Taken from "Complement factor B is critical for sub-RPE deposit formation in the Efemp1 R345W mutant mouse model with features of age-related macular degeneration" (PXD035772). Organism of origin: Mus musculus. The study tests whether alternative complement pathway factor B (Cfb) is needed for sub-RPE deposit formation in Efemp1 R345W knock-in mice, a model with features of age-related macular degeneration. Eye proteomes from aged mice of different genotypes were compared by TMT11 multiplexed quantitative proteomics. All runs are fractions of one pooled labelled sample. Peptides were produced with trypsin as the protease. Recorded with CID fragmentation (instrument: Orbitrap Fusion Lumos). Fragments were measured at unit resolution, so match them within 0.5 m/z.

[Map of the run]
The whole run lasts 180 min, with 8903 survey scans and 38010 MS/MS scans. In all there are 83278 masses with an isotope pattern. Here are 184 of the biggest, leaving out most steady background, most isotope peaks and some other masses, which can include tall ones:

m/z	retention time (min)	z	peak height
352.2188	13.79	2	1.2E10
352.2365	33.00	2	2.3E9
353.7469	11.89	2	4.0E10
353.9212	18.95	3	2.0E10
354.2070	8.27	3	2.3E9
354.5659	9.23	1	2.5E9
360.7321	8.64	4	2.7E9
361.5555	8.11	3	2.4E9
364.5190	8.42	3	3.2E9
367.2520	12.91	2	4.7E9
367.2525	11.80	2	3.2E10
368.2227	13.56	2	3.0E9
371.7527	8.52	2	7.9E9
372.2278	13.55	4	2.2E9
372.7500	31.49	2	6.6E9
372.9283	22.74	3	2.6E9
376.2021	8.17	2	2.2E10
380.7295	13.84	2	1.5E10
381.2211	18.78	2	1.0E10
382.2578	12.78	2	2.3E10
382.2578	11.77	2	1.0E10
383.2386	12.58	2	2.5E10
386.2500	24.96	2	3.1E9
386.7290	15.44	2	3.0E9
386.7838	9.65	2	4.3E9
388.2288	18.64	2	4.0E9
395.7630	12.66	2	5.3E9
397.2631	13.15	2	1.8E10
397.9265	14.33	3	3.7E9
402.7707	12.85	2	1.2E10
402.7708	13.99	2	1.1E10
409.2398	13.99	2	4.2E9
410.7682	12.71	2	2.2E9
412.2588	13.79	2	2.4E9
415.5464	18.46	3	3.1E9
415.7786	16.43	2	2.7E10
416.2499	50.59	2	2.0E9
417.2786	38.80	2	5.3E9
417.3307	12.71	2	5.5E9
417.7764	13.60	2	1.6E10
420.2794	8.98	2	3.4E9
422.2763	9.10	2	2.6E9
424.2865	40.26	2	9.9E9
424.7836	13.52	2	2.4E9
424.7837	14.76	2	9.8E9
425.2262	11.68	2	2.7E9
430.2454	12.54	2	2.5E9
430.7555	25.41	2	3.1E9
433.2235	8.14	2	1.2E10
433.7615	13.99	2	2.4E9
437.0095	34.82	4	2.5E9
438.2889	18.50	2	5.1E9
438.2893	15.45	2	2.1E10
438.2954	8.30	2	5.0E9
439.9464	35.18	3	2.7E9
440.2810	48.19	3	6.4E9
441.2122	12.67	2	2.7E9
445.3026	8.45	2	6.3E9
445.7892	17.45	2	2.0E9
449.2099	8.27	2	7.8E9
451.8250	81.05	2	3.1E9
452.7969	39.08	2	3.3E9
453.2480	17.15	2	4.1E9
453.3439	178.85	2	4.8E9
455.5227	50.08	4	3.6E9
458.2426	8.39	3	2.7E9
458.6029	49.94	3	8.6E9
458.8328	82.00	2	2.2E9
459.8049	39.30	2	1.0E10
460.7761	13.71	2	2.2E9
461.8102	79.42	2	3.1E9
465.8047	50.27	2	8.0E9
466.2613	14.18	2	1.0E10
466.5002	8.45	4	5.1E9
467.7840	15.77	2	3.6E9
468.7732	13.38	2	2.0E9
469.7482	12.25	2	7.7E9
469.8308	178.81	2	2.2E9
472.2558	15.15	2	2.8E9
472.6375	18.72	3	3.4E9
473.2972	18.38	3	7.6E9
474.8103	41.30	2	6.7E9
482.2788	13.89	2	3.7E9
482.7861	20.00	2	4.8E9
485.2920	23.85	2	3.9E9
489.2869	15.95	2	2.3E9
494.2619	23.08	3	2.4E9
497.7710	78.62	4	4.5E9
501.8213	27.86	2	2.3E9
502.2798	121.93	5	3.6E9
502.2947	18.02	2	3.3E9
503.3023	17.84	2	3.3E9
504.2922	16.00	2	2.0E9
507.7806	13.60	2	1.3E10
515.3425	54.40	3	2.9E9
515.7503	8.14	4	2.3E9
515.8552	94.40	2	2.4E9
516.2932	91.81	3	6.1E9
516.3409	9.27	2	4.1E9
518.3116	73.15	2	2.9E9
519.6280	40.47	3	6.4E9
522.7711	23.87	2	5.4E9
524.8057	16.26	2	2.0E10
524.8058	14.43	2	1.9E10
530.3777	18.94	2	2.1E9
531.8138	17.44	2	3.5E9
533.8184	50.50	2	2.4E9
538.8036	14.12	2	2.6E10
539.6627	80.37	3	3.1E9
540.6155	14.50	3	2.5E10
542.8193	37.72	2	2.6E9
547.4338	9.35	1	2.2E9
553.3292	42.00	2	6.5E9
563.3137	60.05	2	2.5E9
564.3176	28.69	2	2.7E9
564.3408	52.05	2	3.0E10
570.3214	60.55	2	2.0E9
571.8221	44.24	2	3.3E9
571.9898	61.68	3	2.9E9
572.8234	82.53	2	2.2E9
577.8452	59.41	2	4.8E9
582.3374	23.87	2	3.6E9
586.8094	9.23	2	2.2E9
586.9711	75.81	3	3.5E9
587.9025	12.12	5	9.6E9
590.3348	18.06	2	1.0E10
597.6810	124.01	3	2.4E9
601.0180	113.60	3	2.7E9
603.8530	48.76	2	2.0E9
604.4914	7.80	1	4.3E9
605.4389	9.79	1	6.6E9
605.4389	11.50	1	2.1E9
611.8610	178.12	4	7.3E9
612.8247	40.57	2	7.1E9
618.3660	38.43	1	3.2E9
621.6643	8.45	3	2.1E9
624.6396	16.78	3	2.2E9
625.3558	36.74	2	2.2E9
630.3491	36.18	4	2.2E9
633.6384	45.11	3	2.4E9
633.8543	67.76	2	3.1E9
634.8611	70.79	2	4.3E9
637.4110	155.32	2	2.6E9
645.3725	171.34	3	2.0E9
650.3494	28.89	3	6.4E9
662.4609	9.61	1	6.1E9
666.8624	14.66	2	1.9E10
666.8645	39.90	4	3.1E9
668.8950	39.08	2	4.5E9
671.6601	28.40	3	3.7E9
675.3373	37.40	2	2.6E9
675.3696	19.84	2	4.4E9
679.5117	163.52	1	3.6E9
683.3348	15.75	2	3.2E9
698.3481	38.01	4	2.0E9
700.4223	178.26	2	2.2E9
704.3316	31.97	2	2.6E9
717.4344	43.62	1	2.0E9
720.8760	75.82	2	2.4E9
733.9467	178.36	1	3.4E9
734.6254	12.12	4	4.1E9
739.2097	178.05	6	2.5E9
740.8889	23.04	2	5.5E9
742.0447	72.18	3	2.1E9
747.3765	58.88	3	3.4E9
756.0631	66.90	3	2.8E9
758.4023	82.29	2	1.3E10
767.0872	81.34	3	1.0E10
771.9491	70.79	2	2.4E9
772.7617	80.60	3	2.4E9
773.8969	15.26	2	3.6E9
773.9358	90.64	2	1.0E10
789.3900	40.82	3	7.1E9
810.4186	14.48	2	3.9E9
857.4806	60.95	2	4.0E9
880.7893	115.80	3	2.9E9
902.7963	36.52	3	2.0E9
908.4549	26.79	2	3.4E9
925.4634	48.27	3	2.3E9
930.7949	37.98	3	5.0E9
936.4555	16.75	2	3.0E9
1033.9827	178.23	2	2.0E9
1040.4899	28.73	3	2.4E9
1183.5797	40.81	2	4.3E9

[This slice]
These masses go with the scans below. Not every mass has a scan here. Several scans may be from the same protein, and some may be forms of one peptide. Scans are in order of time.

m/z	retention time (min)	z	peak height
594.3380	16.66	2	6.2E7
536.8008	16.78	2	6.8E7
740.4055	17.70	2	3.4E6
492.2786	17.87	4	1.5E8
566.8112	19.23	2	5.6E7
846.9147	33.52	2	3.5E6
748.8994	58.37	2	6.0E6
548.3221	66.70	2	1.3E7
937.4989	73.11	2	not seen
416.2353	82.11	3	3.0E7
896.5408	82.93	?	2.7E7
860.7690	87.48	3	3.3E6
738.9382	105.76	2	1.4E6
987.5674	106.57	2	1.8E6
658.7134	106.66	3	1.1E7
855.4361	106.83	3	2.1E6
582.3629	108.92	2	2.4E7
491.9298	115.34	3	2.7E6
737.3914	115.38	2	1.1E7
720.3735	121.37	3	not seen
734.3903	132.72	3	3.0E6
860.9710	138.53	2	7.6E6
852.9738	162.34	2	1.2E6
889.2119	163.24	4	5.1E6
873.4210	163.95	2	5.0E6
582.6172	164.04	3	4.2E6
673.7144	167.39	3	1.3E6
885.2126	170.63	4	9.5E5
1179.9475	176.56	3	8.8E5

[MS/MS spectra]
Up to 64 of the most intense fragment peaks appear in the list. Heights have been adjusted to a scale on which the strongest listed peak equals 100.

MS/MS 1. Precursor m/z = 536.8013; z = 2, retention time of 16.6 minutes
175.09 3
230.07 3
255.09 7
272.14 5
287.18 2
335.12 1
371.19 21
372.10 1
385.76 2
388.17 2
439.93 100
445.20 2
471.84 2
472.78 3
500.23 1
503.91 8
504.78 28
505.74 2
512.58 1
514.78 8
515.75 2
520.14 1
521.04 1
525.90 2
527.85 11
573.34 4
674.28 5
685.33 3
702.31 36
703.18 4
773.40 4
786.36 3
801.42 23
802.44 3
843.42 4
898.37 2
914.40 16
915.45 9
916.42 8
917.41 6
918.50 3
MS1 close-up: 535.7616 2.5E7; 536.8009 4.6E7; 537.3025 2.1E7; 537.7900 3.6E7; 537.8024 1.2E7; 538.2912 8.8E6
Best candidate: (+229.16)-GTGQEVPR
Confidence: 0.99
Other possibilities: none in contention
Source protein: Collagen alpha-1(VII) chain (Col7a1, Q63870)
Fragment matches: y1 175.09; y2-NH3 255.09; y2 272.14; b1 287.18; y3 371.19; y3 isotope 372.10; b2 388.17; b3 445.20; parent-H2O²⁺ 527.85; b4 573.34; a5 674.28; b5 702.31; b5 isotope 703.18; a6 773.40; y7 786.36; b6 801.42; b6 isotope 802.44; b7 898.37

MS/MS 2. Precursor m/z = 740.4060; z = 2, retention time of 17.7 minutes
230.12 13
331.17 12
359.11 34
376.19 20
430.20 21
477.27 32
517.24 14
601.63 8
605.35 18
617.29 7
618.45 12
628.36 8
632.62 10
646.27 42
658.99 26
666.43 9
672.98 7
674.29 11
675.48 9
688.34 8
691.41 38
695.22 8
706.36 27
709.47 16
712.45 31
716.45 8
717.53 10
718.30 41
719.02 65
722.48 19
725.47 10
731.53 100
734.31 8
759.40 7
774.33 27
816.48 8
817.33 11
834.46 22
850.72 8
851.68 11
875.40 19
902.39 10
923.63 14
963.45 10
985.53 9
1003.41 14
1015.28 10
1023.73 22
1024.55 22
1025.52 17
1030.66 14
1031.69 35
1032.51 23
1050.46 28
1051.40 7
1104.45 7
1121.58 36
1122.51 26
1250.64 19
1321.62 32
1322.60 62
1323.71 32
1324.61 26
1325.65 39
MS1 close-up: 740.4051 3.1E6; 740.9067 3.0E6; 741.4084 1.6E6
Best candidate: (+229.16)-EASEQTQTK(+229.16)
Confidence: 0.99
Other possibilities: none in contention
Source protein: FK506-binding protein 15 (Fkbp15, Q6P9Q6)
Fragment matches: a1 331.17; b1 359.11; y1 376.19; b2 430.20; y2 477.27; b3 517.24; y3 605.35; b4-H2O 628.36; b4 646.27; y4-H2O 688.34; y4 706.36; parent-H2O²⁺ 731.53; b5 774.33; y5-H2O 816.48; y5 834.46; b6 875.40; y6 963.45; b7-H2O 985.53; b7 1003.41; y7 1050.46; y7 isotope 1051.40; b8 1104.45; y8 1121.58; y8 isotope 1122.51

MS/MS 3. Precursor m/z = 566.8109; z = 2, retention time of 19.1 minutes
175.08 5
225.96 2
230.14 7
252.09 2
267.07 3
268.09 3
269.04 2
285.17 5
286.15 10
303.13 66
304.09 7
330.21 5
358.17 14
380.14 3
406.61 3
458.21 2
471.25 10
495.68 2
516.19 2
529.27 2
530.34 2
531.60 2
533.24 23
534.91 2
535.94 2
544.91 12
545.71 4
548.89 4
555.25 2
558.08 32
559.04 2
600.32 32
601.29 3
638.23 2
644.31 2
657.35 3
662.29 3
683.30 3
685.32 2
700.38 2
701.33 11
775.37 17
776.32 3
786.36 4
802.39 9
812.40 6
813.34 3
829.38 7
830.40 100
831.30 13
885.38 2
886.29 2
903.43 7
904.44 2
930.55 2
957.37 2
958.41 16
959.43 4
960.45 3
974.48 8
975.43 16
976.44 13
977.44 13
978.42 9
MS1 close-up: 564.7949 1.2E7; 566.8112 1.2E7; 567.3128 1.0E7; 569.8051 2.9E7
Best candidate: (+229.16)-QIETQER
Confidence: 0.55
Other possibilities: (+229.16)-QLETEQR (confidence 0.30)
More than one peptide fits the precursor and some of the fragments.
Fragment matches, assuming the first: y1 175.08; y4²⁺ 267.07; y2-H2O 286.15; y2 304.09; a1 330.21; b1 358.17; b2 471.25; y4-NH3 516.19; y4 533.24; parent-H2O²⁺ 558.08; b3 600.32; b3 isotope 601.29; y5-H2O 644.31; y5 662.29; b4-H2O 683.30; b4 701.33; y6 775.37; y6 isotope 776.32; b5-NH3 812.40; b5-NH3 isotope 813.34; b5 829.38; b6 958.41; b6 isotope 959.43

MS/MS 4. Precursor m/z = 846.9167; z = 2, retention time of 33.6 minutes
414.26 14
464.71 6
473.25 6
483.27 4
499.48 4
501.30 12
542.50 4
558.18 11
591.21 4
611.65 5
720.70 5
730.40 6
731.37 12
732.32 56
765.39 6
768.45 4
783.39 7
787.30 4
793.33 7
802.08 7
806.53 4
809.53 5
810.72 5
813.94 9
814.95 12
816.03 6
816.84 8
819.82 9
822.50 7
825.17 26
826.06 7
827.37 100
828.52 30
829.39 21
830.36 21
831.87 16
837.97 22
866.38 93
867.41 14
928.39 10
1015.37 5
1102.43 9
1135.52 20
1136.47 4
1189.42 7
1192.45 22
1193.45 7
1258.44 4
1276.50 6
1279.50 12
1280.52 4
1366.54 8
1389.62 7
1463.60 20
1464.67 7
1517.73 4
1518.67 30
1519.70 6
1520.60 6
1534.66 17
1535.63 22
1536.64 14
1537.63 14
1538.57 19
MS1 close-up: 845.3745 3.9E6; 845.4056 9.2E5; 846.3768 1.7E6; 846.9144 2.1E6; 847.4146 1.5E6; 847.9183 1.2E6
Best candidate: (+229.16)-PSSGPGDTSSSSLER
Confidence: 0.99
Other possibilities: none in contention
Source protein: DNA (cytosine-5)-methyltransferase 3A (Dnmt3a, O88508)
Fragment matches: b2 414.26; a3 473.25; b3-H2O 483.27; b3 501.30; b4 558.18; y5 591.21; y7 765.39; b7 827.37; b7 isotope 828.52; parent-H2O²⁺ 837.97; y8 866.38; y8 isotope 867.41; b8 928.39; b9 1015.37; b10 1102.43; y11 1135.52; y11 isotope 1136.47; b11 1189.42; y12 1192.45; y12 isotope 1193.45; b12 1276.50; y13 1279.50; y13 isotope 1280.52; y14 1366.54; b13 1389.62; b14 1518.67; b14 isotope 1519.70

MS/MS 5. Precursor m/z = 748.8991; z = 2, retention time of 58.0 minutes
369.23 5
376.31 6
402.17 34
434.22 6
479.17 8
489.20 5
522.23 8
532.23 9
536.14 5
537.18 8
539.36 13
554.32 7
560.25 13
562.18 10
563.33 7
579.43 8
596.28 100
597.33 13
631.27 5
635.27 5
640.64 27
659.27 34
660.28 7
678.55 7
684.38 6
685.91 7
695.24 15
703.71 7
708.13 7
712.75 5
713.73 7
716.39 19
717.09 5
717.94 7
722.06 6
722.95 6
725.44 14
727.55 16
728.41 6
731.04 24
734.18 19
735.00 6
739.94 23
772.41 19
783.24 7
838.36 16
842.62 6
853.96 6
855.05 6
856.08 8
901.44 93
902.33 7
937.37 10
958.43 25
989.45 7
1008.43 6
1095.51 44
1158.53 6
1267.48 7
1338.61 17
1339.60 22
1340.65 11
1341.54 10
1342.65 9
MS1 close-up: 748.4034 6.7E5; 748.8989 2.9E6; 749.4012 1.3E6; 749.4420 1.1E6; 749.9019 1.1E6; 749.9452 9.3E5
Best candidate: (+229.16)-GDSAVIEGPP(+15.99)GPR
Confidence: 0.60
Other possibilities: (+229.16)-GDSAVIEGP(+15.99)PGPR (confidence 0.10)
The doubt is over which residue is modified.
Source protein: Collagen alpha-1(VII) chain (Col7a1, Q63870), if the peptide is right
Fragment matches, assuming the first: b2 402.17; b3 489.20; y5-NH3 522.23; a4 532.23; y5 or y11-H2O²⁺ 539.36; b4 560.25; y6 596.28; y6 isotope 597.33; a5 631.27; b5 659.27; b5 isotope 660.28; y7 725.44; parent-H2O²⁺ 739.94; b6 772.41; y8 838.36; b7 901.44; b7 isotope 902.33; y9 937.37; b8 958.43; y10 1008.43; y11 1095.51

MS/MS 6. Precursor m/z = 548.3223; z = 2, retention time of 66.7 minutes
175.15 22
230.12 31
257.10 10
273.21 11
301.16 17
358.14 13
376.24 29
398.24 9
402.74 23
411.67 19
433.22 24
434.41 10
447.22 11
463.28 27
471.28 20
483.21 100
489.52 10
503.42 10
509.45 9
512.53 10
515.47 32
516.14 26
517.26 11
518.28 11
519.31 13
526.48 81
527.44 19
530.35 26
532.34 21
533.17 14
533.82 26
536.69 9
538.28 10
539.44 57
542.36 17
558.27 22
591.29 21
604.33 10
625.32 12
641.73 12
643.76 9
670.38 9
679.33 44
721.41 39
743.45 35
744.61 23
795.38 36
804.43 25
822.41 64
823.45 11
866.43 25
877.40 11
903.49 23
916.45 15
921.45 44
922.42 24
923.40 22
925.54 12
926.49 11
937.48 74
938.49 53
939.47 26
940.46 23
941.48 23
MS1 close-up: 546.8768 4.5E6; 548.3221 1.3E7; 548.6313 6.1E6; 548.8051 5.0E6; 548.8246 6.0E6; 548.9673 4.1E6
Best candidate: (+229.16)-AGLSYTVR
Confidence: 0.99
Other possibilities: none in contention
Source protein: Collagen alpha-1(VII) chain (Col7a1, Q63870)
Fragment matches: y1 175.15; y2-NH3 257.10; a1 273.21; b1 301.16; b2 358.14; y7²⁺ 398.24; b3 471.28; y4 538.28; parent-H2O²⁺ 539.44; b4 558.27; y5 625.32; b5 721.41; y7 795.38; b6-H2O 804.43; b6 822.41; b6 isotope 823.45; b7-H2O 903.49; b7 921.45; b7 isotope 922.42

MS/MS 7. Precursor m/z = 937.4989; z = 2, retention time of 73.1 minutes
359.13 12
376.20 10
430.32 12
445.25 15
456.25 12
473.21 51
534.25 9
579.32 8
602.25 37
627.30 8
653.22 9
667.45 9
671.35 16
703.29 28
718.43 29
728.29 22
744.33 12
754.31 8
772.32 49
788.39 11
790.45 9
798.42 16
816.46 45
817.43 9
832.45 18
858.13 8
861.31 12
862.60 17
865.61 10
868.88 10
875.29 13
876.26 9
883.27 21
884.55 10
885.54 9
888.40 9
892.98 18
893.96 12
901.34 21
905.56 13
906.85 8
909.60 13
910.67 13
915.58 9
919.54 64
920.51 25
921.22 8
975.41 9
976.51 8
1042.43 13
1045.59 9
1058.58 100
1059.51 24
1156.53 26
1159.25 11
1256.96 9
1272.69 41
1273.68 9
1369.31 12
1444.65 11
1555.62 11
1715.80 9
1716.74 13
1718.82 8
Best candidate: (+229.16)-AEGDTLPENPSGTK(+229.16)
Confidence: 0.99
Other possibilities: none in contention
Source protein: Alsin (Als2, Q920R0)
Fragment matches: y1 376.20; b2 430.32; y3 534.25; b4 602.25; b5 703.29; y5 718.43; a6 788.39; b6-H2O 798.42; b6 816.46; b6 isotope 817.43; y6 832.45; b8 1042.43; y8 1058.58; y8 isotope 1059.51; b9 1156.53; y10 1272.69; y10 isotope 1273.68; y12 1444.65

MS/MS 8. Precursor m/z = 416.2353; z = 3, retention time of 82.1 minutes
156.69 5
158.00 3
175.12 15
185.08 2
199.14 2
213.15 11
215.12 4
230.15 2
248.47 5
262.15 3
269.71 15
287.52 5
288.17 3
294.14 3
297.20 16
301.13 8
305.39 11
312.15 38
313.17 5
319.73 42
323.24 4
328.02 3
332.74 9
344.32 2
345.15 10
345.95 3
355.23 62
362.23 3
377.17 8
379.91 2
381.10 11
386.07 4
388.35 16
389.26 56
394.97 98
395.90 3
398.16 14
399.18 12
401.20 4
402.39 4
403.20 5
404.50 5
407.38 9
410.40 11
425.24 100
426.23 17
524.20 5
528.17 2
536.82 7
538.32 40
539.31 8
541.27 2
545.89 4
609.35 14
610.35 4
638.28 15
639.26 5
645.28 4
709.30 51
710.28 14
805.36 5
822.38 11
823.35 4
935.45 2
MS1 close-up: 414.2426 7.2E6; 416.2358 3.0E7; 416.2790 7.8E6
Best candidate: (+229.16)-M(+15.99)FNALIHR
Confidence: 0.99
Other possibilities: none in contention
Source protein: Microtubule-actin cross-linking factor 1, isoforms 1/2/3/4 (Macf1, Q9QXZ0)
Fragment matches: y1 175.12; y3²⁺ 213.15; y4²⁺ 269.71; y2-H2O 294.14; y5²⁺ 305.39; y2 312.15; b3²⁺ 319.73; b4²⁺ 355.23; y6²⁺ 362.23; b1 377.17; parent-H2O³⁺ 410.40; y3 425.24; y3 isotope 426.23; b2 524.20; b7²⁺ 536.82; y4 538.32; y4 isotope 539.31; y5 609.35; b3 638.28; b3 isotope 639.26; b4 709.30; b4 isotope 710.28; b5-NH3 805.36; b5 822.38; b5 isotope 823.35; b6 935.45

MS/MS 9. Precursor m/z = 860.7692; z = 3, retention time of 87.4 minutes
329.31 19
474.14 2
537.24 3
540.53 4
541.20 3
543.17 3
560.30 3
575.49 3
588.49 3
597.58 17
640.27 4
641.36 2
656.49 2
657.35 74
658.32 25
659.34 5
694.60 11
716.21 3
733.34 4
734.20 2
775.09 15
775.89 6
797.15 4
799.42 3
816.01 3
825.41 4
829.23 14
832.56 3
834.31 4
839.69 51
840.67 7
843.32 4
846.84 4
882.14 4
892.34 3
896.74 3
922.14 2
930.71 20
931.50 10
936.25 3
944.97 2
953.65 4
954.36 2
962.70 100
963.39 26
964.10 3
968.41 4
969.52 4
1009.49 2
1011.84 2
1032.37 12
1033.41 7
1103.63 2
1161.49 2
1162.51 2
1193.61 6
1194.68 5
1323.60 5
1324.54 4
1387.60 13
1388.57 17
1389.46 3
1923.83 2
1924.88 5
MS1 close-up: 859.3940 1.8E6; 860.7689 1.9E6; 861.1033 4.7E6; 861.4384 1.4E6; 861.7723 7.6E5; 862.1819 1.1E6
Best candidate: (+229.16)-RVGDPPQTLPEEPM(+15.99)EVQGAER
Confidence: 0.90
Other possibilities: none in contention
Source protein: Large proline-rich protein BAG6 (Bag6, Q9Z1R2)
Fragment matches: b4²⁺ 329.31; y5-NH3 543.17; y5 560.30; b9²⁺ 597.58; b4-NH3 640.27; b4 657.35; b4 isotope 658.32; y12²⁺ 694.60; b12²⁺ 775.09; y17²⁺ 962.70; y9 1032.37; y9 isotope 1033.41; b18²⁺ 1103.63; y10 1161.49; b9 1193.61; y12 1387.60; y17 1923.83

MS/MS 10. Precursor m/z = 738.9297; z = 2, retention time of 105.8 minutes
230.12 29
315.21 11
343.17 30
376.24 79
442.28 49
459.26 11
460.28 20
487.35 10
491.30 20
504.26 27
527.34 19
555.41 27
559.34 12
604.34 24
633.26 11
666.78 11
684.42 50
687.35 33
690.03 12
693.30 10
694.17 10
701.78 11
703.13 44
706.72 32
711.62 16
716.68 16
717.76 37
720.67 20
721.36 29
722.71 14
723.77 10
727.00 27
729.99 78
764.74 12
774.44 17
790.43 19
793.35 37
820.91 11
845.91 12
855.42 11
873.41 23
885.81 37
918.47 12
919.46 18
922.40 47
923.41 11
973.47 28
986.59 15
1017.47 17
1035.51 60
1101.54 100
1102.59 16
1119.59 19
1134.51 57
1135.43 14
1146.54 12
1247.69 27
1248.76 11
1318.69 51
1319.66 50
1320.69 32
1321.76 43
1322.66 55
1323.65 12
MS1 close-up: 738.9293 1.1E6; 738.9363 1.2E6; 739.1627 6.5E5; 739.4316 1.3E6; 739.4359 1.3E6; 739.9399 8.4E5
Best candidate: (+229.16)-LVIEC(+57.02)EQK(+229.16)
Confidence: 0.99
Other possibilities: none in contention
Source protein: GA-binding protein alpha chain (Gabpa, Q00422)
Fragment matches: a1 315.21; b1 343.17; y1 376.24; b2 442.28; y2 504.26; a3 527.34; b3 555.41; y3 633.26; b4 684.42; parent-H2O²⁺ 729.99; y4 793.35; y5 922.40; y5 isotope 923.41; b6 973.47; y6-H2O 1017.47; y6 1035.51; b7 1101.54; b7 isotope 1102.59; y7 1134.51; y7 isotope 1135.43

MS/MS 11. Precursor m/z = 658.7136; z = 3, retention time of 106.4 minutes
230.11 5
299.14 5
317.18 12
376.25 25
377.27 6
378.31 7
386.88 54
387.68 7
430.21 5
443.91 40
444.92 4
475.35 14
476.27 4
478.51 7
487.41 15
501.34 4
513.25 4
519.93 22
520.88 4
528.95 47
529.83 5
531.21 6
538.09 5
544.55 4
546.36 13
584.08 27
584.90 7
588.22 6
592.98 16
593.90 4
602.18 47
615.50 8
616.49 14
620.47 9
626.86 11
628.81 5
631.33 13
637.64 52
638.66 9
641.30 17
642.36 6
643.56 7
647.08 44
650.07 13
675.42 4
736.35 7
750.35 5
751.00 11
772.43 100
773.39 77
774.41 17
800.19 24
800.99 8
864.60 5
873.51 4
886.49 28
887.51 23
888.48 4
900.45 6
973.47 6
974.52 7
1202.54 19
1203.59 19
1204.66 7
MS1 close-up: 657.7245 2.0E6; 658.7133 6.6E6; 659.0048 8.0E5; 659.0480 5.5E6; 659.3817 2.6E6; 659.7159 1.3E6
Best candidate: (+229.16)-LSGQSAISTQPEAVK(+229.16)
Confidence: 0.99
Other possibilities: none in contention
Source protein: Microtubule-actin cross-linking factor 1, isoforms 1/2/3/4 (Macf1, Q9QXZ0)
Fragment matches: y1 376.25; y1 isotope 377.27; y5²⁺ 386.88; b2 430.21; b7²⁺ 443.91; y2 475.35; y2 isotope 476.27; b8²⁺ or b3 487.41; y7²⁺ 501.34; b9-H2O²⁺ 528.95; y3 546.36; b10-H2O²⁺ or y9-NH3²⁺ 592.98; b10²⁺ 602.18; b11-H2O²⁺ 641.30; y4 675.42; b13²⁺ 750.35; y5 772.43; b14²⁺ 800.19; b7 886.49; y6 900.45; b8 973.47; b10 1202.54

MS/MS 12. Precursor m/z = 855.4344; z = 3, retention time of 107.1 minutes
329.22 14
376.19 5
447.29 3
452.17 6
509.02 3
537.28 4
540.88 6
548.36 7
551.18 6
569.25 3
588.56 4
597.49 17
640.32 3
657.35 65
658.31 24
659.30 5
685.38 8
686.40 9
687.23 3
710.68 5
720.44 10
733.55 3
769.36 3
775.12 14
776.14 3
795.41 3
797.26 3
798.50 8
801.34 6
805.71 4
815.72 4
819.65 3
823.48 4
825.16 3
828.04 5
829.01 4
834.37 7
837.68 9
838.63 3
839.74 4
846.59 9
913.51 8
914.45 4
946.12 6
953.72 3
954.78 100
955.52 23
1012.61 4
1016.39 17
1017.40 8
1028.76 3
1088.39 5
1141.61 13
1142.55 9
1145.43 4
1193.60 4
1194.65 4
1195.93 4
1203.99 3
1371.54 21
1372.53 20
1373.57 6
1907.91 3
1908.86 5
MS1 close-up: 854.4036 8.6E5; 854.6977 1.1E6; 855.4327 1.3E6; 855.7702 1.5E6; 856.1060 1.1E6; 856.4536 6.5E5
Relative to scan 9, the neutral mass is about 16.00 Da lighter. Shared peaks include scan 9's b4, b4²⁺, b9, b9²⁺ and b12²⁺. Moved by the same mass, divided by the ion's charge: scan 9's y9 to 1016.39, y10 to 1145.43, y12 to 1371.54, y12²⁺ to 686.40, y17 to 1907.91.
Best candidate: (+229.16)-RVGDPPQTLPEEPMEVQGAER
Confidence: 0.90
Other possibilities: none in contention
Source protein: Large proline-rich protein BAG6 (Bag6, Q9Z1R2)
Fragment matches: b4²⁺ 329.22; b8²⁺ 540.88; b9²⁺ 597.49; b4-NH3 640.32; b4 657.35; b4 isotope 658.31; y12²⁺ 686.40; b11²⁺ 710.68; b12²⁺ 775.12; b6-NH3 834.37; b15²⁺ 953.72; y17²⁺ 954.78; y9 1016.39; y9 isotope 1017.40; y10 1145.43; b9 1193.60; b9 isotope 1194.65; y12 1371.54; y12 isotope 1372.53; y17 1907.91; y17 isotope 1908.86

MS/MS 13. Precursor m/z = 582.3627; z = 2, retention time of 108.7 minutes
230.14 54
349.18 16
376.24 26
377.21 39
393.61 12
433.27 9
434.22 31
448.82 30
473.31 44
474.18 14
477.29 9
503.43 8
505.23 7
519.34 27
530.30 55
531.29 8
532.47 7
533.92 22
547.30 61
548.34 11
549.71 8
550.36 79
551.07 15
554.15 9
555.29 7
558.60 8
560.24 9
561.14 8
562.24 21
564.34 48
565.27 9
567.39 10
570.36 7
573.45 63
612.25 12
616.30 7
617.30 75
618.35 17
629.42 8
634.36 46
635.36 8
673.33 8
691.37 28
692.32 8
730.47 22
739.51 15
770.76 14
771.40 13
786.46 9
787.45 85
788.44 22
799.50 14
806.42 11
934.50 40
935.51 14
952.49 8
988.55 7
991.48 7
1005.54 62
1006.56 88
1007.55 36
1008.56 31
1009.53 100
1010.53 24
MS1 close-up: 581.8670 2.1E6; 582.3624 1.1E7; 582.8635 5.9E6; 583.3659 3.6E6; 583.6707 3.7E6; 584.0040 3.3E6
Best candidate: (+229.16)-FGLSGPK(+229.16)
Confidence: 0.99
Other possibilities: none in contention
Source protein: Periaxin (Prx, O55103)
Fragment matches: a1 349.18; y1 376.24; b1 377.21; b2 434.22; y2 473.31; y2 isotope 474.18; a3 519.34; y3 530.30; y3 isotope 531.29; b3 547.30; b3 isotope 548.34; parent-H2O²⁺ 573.45; b4-H2O 616.30; y4 617.30; y4 isotope 618.35; b4 634.36; b4 isotope 635.36; b5-H2O 673.33; b5 691.37; b5 isotope 692.32; y5 730.47; y6 787.45

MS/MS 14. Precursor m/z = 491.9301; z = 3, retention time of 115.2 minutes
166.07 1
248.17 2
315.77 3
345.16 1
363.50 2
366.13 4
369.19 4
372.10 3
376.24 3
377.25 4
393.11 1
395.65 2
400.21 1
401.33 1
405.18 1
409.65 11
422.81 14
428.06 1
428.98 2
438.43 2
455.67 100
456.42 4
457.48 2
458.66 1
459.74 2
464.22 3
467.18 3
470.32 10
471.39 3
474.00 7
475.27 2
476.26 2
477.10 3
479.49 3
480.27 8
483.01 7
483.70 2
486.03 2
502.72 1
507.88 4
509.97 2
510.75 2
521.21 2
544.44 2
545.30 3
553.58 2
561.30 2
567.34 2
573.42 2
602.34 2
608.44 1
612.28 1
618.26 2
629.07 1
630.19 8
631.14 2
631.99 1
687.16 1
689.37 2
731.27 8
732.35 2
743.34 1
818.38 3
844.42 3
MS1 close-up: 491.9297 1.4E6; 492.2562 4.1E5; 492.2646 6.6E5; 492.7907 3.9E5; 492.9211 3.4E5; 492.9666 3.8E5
Best candidate: (+229.16)-C(+57.02)VEILC(+57.02)TPPR
Confidence: 0.90
Other possibilities: none in contention
Source protein: Complement factor H (Cfh, P06909)
Fragment matches: y5²⁺ 315.77; y3 369.19; y6²⁺ 372.10; b5²⁺ 422.81; y4 470.32; y4 isotope 471.39; b3 618.26; y5 630.19; y5 isotope 631.14; b4 731.27; b4 isotope 732.35; b5 844.42

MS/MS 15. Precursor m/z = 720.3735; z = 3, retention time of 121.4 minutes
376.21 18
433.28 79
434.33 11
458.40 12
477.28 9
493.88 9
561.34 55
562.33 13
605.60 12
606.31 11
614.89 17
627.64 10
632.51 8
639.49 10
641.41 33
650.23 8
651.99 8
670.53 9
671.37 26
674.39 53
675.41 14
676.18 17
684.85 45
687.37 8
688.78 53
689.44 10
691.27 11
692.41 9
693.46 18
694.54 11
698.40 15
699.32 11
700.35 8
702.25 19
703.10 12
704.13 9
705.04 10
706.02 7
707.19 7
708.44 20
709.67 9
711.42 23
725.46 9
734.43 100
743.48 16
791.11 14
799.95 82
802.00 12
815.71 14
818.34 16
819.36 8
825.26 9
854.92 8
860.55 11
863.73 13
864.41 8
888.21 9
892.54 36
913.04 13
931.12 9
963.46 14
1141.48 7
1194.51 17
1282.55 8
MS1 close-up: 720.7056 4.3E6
Best candidate: (+229.16)-FM(+15.99)ETADSNSASVLQGK(+229.16)
Confidence: 0.99
Other possibilities: none in contention
Source protein: Microtubule-actin cross-linking factor 1, isoforms 1/2/3/4 (Macf1, Q9QXZ0)
Fragment matches: y1 376.21; y2 433.28; y2 isotope 434.33; y3 561.34; y3 isotope 562.33; b9²⁺ 614.89; b10-H2O²⁺ 641.41; b10²⁺ 650.23; y4 674.39; y4 isotope 675.41; b11-H2O²⁺ 684.85; b12-H2O²⁺ 734.43; b12²⁺ 743.48; b13²⁺ 799.95; y14²⁺ 818.34; b5 825.26; b14-H2O²⁺ 854.92; y6 860.55; b8 1141.48

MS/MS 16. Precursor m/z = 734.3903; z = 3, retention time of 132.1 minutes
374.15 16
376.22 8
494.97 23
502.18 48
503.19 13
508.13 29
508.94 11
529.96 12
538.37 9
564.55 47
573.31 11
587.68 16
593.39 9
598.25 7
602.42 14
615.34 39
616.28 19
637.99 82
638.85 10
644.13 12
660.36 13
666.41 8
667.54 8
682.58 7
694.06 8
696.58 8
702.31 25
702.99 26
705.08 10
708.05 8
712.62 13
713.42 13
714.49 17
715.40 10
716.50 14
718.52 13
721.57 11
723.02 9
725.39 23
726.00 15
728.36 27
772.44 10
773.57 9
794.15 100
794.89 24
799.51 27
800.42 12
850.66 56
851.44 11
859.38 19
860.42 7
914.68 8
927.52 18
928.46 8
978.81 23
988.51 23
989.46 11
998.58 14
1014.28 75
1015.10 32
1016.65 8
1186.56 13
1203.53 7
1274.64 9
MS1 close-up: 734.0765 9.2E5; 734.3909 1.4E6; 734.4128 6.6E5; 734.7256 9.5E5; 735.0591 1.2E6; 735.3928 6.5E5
Best candidate: (+229.16)-PM(+15.99)VSAQESQAQAILQQAR
Confidence: 0.65
Other possibilities: (+229.16)-P(+15.99)MVSAQESQAQAILQQAR (confidence 0.35)
The doubt is over which residue is modified.
Source protein: Collagen alpha-1(V) chain (Col5a1, O88207)
Fragment matches, assuming the first: y3 374.15; y4 502.18; y4 isotope 503.19; b3 573.31; b9-H2O²⁺ 593.39; b9²⁺ 602.42; y5 615.34; y5 isotope 616.28; b10²⁺ 637.99; b4 660.36; b11²⁺ 702.31; b5-H2O 713.42; y6 728.36; b13²⁺ 794.15; y7 799.51; y7 isotope 800.42; b14²⁺ 850.66; b6 859.38; b6 isotope 860.42; b15²⁺ 914.68; y8 927.52; y8 isotope 928.46; b16²⁺ 978.81; b7 988.51; b7 isotope 989.46; y9 998.58; b17²⁺ 1014.28; b9 1203.53; b10 1274.64

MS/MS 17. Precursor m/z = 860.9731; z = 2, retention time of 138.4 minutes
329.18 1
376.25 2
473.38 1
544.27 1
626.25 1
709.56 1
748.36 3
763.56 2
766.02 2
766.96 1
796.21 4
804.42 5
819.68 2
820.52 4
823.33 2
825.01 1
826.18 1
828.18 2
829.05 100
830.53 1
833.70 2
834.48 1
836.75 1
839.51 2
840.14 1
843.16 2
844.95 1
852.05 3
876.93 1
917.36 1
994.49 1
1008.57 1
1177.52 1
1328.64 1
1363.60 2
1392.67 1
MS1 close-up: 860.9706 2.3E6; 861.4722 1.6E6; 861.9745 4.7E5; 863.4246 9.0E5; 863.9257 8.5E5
Best candidate: (+229.16)-VNTGFLM(+15.99)SSYK(+229.16)
Confidence: 0.90
Other possibilities: none in contention
Source protein: Arpin (Arpin, Q9D0A3)
Fragment matches: b5 748.36; parent-H2O²⁺ 852.05

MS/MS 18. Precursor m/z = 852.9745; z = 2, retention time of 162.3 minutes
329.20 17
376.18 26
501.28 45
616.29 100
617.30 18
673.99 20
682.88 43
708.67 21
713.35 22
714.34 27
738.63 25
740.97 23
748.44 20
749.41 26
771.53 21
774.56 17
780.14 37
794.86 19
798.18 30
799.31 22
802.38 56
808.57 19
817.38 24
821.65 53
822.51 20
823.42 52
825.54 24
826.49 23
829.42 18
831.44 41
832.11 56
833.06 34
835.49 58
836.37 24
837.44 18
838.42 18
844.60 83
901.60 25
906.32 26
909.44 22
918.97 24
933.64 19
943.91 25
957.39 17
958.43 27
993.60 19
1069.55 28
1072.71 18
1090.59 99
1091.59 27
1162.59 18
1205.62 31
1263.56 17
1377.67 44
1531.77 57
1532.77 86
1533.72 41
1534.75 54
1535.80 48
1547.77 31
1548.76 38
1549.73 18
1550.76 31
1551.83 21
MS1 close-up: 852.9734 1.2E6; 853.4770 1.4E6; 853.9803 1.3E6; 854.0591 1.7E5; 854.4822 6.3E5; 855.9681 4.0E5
Best candidate: (+229.16)-VNTGFLMSSYK(+229.16)
Confidence: 0.90
Other possibilities: none in contention
Source protein: Arpin (Arpin, Q9D0A3)
Fragment matches: b1 329.20; y1 376.18; y4 713.35; b5 748.44; y6 957.39

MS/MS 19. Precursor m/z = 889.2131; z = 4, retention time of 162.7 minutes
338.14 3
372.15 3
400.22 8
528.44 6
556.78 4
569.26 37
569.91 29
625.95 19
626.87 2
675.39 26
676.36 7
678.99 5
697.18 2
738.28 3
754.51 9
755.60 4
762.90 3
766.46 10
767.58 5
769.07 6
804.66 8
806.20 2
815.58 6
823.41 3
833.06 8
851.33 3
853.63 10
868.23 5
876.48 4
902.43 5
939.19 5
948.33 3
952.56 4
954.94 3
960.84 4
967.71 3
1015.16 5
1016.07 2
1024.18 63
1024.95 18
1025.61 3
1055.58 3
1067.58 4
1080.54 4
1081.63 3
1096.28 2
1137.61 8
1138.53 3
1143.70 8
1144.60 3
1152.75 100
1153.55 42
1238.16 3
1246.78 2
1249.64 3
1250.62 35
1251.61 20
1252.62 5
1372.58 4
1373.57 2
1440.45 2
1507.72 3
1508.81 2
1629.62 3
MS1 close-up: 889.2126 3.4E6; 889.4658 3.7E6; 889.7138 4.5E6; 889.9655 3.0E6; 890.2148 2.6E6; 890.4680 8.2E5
Best candidate: (+229.16)-GIP(+15.99)GPVGEQGLP(+15.99)GSP(+15.99)GPDGPP(+15.99)GPMGP(+15.99)P(+15.99)GLP(+15.99)GLK(+229.16)
Confidence: 0.30
Other possibilities: (+229.16)-GIP(+15.99)GPVGEQGLP(+15.99)GSP(+15.99)GPDGPPGPM(+15.99)GP(+15.99)P(+15.99)GLP(+15.99)GLK(+229.16) (confidence 0.25); (+229.16)-GIP(+15.99)GPVGEQGLP(+15.99)GSP(+15.99)GPDGPPGP(+15.99)MGP(+15.99)P(+15.99)GLP(+15.99)GLK(+229.16) (confidence 0.10)
The doubt is over which residue is modified.
Source protein: Collagen alpha-1(V) chain (Col5a1, O88207), if the peptide is right
Fragment matches, assuming the first: a2 372.15; b2 400.22; y9²⁺ 556.78; b10²⁺ 569.26; b11²⁺ 625.95; y5-H2O or b14²⁺ 754.51; b6 766.46; b6 isotope 767.58; y14²⁺ 804.66; b7 823.41; y15²⁺ 833.06; y17²⁺ 939.19; b8 952.56; y19²⁺ 1024.18; y8 1055.58; y20²⁺ 1067.58; b9 1080.54; b9 isotope 1081.63; b10 1137.61; b10 isotope 1138.53; y22²⁺ 1152.75; b11 1250.62; b11 isotope 1251.61; b14 1507.72; b14 isotope 1508.81

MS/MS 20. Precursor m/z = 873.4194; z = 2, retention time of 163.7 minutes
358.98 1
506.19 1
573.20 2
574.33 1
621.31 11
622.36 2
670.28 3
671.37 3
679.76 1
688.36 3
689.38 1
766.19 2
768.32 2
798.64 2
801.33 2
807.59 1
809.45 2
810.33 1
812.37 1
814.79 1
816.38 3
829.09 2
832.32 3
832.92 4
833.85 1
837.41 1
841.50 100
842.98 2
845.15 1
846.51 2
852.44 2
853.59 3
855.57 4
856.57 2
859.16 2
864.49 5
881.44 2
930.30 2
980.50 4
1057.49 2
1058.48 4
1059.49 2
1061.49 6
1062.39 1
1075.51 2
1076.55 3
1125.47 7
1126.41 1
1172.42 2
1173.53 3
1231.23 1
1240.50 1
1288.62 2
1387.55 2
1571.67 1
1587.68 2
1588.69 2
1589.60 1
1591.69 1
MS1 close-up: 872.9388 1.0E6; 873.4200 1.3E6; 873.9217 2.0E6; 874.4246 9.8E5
Best candidate: (+229.16)-FEDFLVSM(+15.99)ENNR
Confidence: 0.90
Other possibilities: none in contention
Source protein: Spectrin beta chain, erythrocytic (Sptb, P15508)
Fragment matches: b3 621.31; b3 isotope 622.36; a5 853.59; b6 980.50; y9 1125.47; y9 isotope 1126.41

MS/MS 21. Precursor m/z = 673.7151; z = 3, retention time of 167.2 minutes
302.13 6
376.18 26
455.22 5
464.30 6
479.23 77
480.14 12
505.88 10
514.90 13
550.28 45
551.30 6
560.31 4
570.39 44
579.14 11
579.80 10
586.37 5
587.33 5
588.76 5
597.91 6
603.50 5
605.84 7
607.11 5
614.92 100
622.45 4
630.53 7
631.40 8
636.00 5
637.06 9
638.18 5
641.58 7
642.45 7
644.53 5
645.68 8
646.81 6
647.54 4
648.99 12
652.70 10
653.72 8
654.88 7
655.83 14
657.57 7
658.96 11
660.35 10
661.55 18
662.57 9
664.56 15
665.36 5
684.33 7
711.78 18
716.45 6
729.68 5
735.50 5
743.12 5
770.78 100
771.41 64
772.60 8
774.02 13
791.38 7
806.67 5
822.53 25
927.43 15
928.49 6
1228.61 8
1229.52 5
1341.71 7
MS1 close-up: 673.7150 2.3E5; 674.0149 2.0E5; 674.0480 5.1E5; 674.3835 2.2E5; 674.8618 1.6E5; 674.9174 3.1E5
Best candidate: (+229.16)-VNQIGSVTEAIQACK(+229.16)
Confidence: 0.99
Other possibilities: none in contention
Source protein: Gamma-enolase (Eno2, P17183)
Fragment matches: y1 376.18; b7-H2O²⁺ 455.22; b7²⁺ 464.30; y2 479.23; y2 isotope 480.14; b8-H2O²⁺ 505.88; b8²⁺ 514.90; y3 550.28; y3 isotope 551.30; b9-H2O²⁺ 570.39; b9²⁺ 579.14; b10-H2O²⁺ 605.84; b10²⁺ 614.92; y4-H2O 660.35; b4 684.33; b12²⁺ 735.50; b13²⁺ 770.78; y5 791.38; b14²⁺ 822.53; b7 927.43; b7 isotope 928.49; b10 1228.61; b10 isotope 1229.52; b11 1341.71

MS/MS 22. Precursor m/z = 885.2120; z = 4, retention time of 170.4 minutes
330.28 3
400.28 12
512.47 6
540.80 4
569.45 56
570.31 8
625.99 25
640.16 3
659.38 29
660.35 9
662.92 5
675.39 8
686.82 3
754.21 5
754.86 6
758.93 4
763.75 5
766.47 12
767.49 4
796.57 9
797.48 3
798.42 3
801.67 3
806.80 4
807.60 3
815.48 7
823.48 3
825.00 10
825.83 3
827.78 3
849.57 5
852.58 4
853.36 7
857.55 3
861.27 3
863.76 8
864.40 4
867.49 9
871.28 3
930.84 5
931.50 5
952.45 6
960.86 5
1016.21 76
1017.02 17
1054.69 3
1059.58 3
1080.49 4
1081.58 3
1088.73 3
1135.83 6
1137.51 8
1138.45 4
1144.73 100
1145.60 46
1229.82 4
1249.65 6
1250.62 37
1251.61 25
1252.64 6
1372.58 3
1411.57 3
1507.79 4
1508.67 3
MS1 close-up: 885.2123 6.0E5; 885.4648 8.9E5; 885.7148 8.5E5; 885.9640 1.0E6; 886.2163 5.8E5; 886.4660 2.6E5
Best candidate: (+229.16)-GIP(+15.99)GPVGEQGLP(+15.99)GSP(+15.99)GPDGPP(+15.99)GPM(+15.99)GPPGLP(+15.99)GLK(+229.16)
Confidence: 0.50
Other possibilities: (+229.16)-GIP(+15.99)GPVGEQGLP(+15.99)GSP(+15.99)GPDGPP(+15.99)GP(+15.99)MGPPGLP(+15.99)GLK(+229.16) (confidence 0.15)
The doubt is over which residue is modified.
Source protein: Collagen alpha-1(V) chain (Col5a1, O88207), if the peptide is right
Fragment matches, assuming the first: y4²⁺ 330.28; b2 400.28; b10²⁺ 569.45; b11²⁺ 625.99; y4 659.38; y4 isotope 660.35; y11²⁺ 662.92; b6 766.47; b6 isotope 767.49; y14²⁺ 796.57; b7 823.48; y15²⁺ 825.00; b8 952.45; y19²⁺ 1016.21; y20²⁺ 1059.58; b10 1137.51; b10 isotope 1138.45; y22²⁺ 1144.73; b11 1250.62; b11 isotope 1251.61; b14 1507.79; b14 isotope 1508.67

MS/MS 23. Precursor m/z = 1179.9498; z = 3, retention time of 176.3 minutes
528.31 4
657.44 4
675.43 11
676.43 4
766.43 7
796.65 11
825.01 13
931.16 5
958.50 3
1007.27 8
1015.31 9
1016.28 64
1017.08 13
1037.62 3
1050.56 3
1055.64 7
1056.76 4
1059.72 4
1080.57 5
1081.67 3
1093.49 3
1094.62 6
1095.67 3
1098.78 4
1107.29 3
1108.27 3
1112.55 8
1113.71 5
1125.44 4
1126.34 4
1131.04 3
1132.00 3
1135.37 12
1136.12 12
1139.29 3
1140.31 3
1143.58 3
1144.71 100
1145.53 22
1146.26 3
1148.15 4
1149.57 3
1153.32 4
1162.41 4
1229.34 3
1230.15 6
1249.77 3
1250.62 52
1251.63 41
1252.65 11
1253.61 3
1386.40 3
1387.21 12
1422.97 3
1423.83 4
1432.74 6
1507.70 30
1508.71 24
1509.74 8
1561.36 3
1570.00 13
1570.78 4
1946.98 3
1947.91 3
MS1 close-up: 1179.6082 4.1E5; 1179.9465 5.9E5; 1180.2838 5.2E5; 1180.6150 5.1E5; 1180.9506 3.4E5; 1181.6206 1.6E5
Best candidate: (+229.16)-GIP(+15.99)GPVGEQGLP(+15.99)GSP(+15.99)GPDGPPGPMGP(+15.99)P(+15.99)GLP(+15.99)GLK(+229.16)
Confidence: 0.35
Other possibilities: none in contention
Source protein: Collagen alpha-1(V) chain (Col5a1, O88207), if the peptide is right
Fragment matches: b6 766.43; y14²⁺ 796.65; y15²⁺ 825.01; y17²⁺ 931.16; y19-H2O²⁺ or y19-NH3²⁺ 1007.27; y19²⁺ 1016.28; y8-H2O 1037.62; y20-H2O²⁺ 1050.56; y8 1055.64; y8 isotope 1056.76; y20²⁺ 1059.72; b9 1080.57; b9 isotope 1081.67; y9-H2O 1094.62; y9-H2O isotope 1095.67; y9 1112.55; y9 isotope 1113.71; y22-H2O²⁺ 1135.37; y22²⁺ 1144.71; b23²⁺ 1148.15; b11 1250.62; b11 isotope 1251.63; b14 1507.70; b14 isotope 1508.71; y31²⁺ 1570.00; b19 1946.98; b19 isotope 1947.91

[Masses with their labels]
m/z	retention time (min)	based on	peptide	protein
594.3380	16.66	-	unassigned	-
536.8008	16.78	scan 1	(+229.16)-GTGQEVPR	Col7a1
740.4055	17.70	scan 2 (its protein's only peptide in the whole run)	(+229.16)-EASEQTQTK(+229.16)	Fkbp15 (rests on one peptide)
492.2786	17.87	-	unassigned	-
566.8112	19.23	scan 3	(+229.16)-QIETQER (uncertain)	-
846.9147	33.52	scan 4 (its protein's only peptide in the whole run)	(+229.16)-PSSGPGDTSSSSLER	Dnmt3a (rests on one peptide)
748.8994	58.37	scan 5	(+229.16)-GDSAVIEGPP(+15.99)GPR (uncertain)	Col7a1, if the peptide is right
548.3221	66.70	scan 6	(+229.16)-AGLSYTVR	Col7a1
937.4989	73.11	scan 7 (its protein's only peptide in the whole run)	(+229.16)-AEGDTLPENPSGTK(+229.16)	Als2 (rests on one peptide)
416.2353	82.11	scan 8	(+229.16)-M(+15.99)FNALIHR	Macf1
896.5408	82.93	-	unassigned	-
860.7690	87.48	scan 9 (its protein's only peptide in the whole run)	(+229.16)-RVGDPPQTLPEEPM(+15.99)EVQGAER	Bag6 (rests on one peptide)
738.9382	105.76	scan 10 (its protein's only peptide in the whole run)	(+229.16)-LVIEC(+57.02)EQK(+229.16)	Gabpa (rests on one peptide)
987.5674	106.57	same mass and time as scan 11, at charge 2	(+229.16)-LSGQSAISTQPEAVK(+229.16)	Macf1
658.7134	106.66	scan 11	(+229.16)-LSGQSAISTQPEAVK(+229.16)	Macf1
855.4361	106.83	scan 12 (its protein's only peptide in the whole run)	(+229.16)-RVGDPPQTLPEEPMEVQGAER	Bag6 (rests on one peptide)
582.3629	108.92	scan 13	(+229.16)-FGLSGPK(+229.16)	Prx
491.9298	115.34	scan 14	(+229.16)-C(+57.02)VEILC(+57.02)TPPR	Cfh
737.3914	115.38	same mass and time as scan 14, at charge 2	(+229.16)-C(+57.02)VEILC(+57.02)TPPR	Cfh
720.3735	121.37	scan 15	(+229.16)-FM(+15.99)ETADSNSASVLQGK(+229.16)	Macf1
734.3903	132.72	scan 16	(+229.16)-PM(+15.99)VSAQESQAQAILQQAR (site uncertain)	Col5a1
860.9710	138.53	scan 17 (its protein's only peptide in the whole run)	(+229.16)-VNTGFLM(+15.99)SSYK(+229.16)	Arpin (rests on one peptide)
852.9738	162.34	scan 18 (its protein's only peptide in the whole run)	(+229.16)-VNTGFLMSSYK(+229.16)	Arpin (rests on one peptide)
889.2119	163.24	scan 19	(+229.16)-GIP(+15.99)GPVGEQGLP(+15.99)GSP(+15.99)GPDGPP(+15.99)GPMGP(+15.99)P(+15.99)GLP(+15.99)GLK(+229.16) (only a guess)	Col5a1, if the peptide is right
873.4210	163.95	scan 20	(+229.16)-FEDFLVSM(+15.99)ENNR	Sptb
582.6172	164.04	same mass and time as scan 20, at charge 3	(+229.16)-FEDFLVSM(+15.99)ENNR	Sptb
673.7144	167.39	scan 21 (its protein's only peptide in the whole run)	(+229.16)-VNQIGSVTEAIQACK(+229.16)	Eno2 (rests on one peptide)
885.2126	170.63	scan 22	(+229.16)-GIP(+15.99)GPVGEQGLP(+15.99)GSP(+15.99)GPDGPP(+15.99)GPM(+15.99)GPPGLP(+15.99)GLK(+229.16) (only a guess)	Col5a1, if the peptide is right
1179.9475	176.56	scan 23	(+229.16)-GIP(+15.99)GPVGEQGLP(+15.99)GSP(+15.99)GPDGPPGPMGP(+15.99)P(+15.99)GLP(+15.99)GLK(+229.16) (only a guess)	Col5a1, if the peptide is right

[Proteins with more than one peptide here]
- Scans 1 and 6: 2 peptides of Collagen alpha-1(VII) chain (Col7a1, Q63870). These scans cover residues 568-575 and 995-1002 of its 2944 residues. Scan 5 may belong here too.
- Scans 8, 11 and 15: 3 peptides of Microtubule-actin cross-linking factor 1, isoforms 1/2/3/4 (Macf1, Q9QXZ0). These scans cover residues 228-235, 4141-4156 and 4670-4684 of its 7354 residues.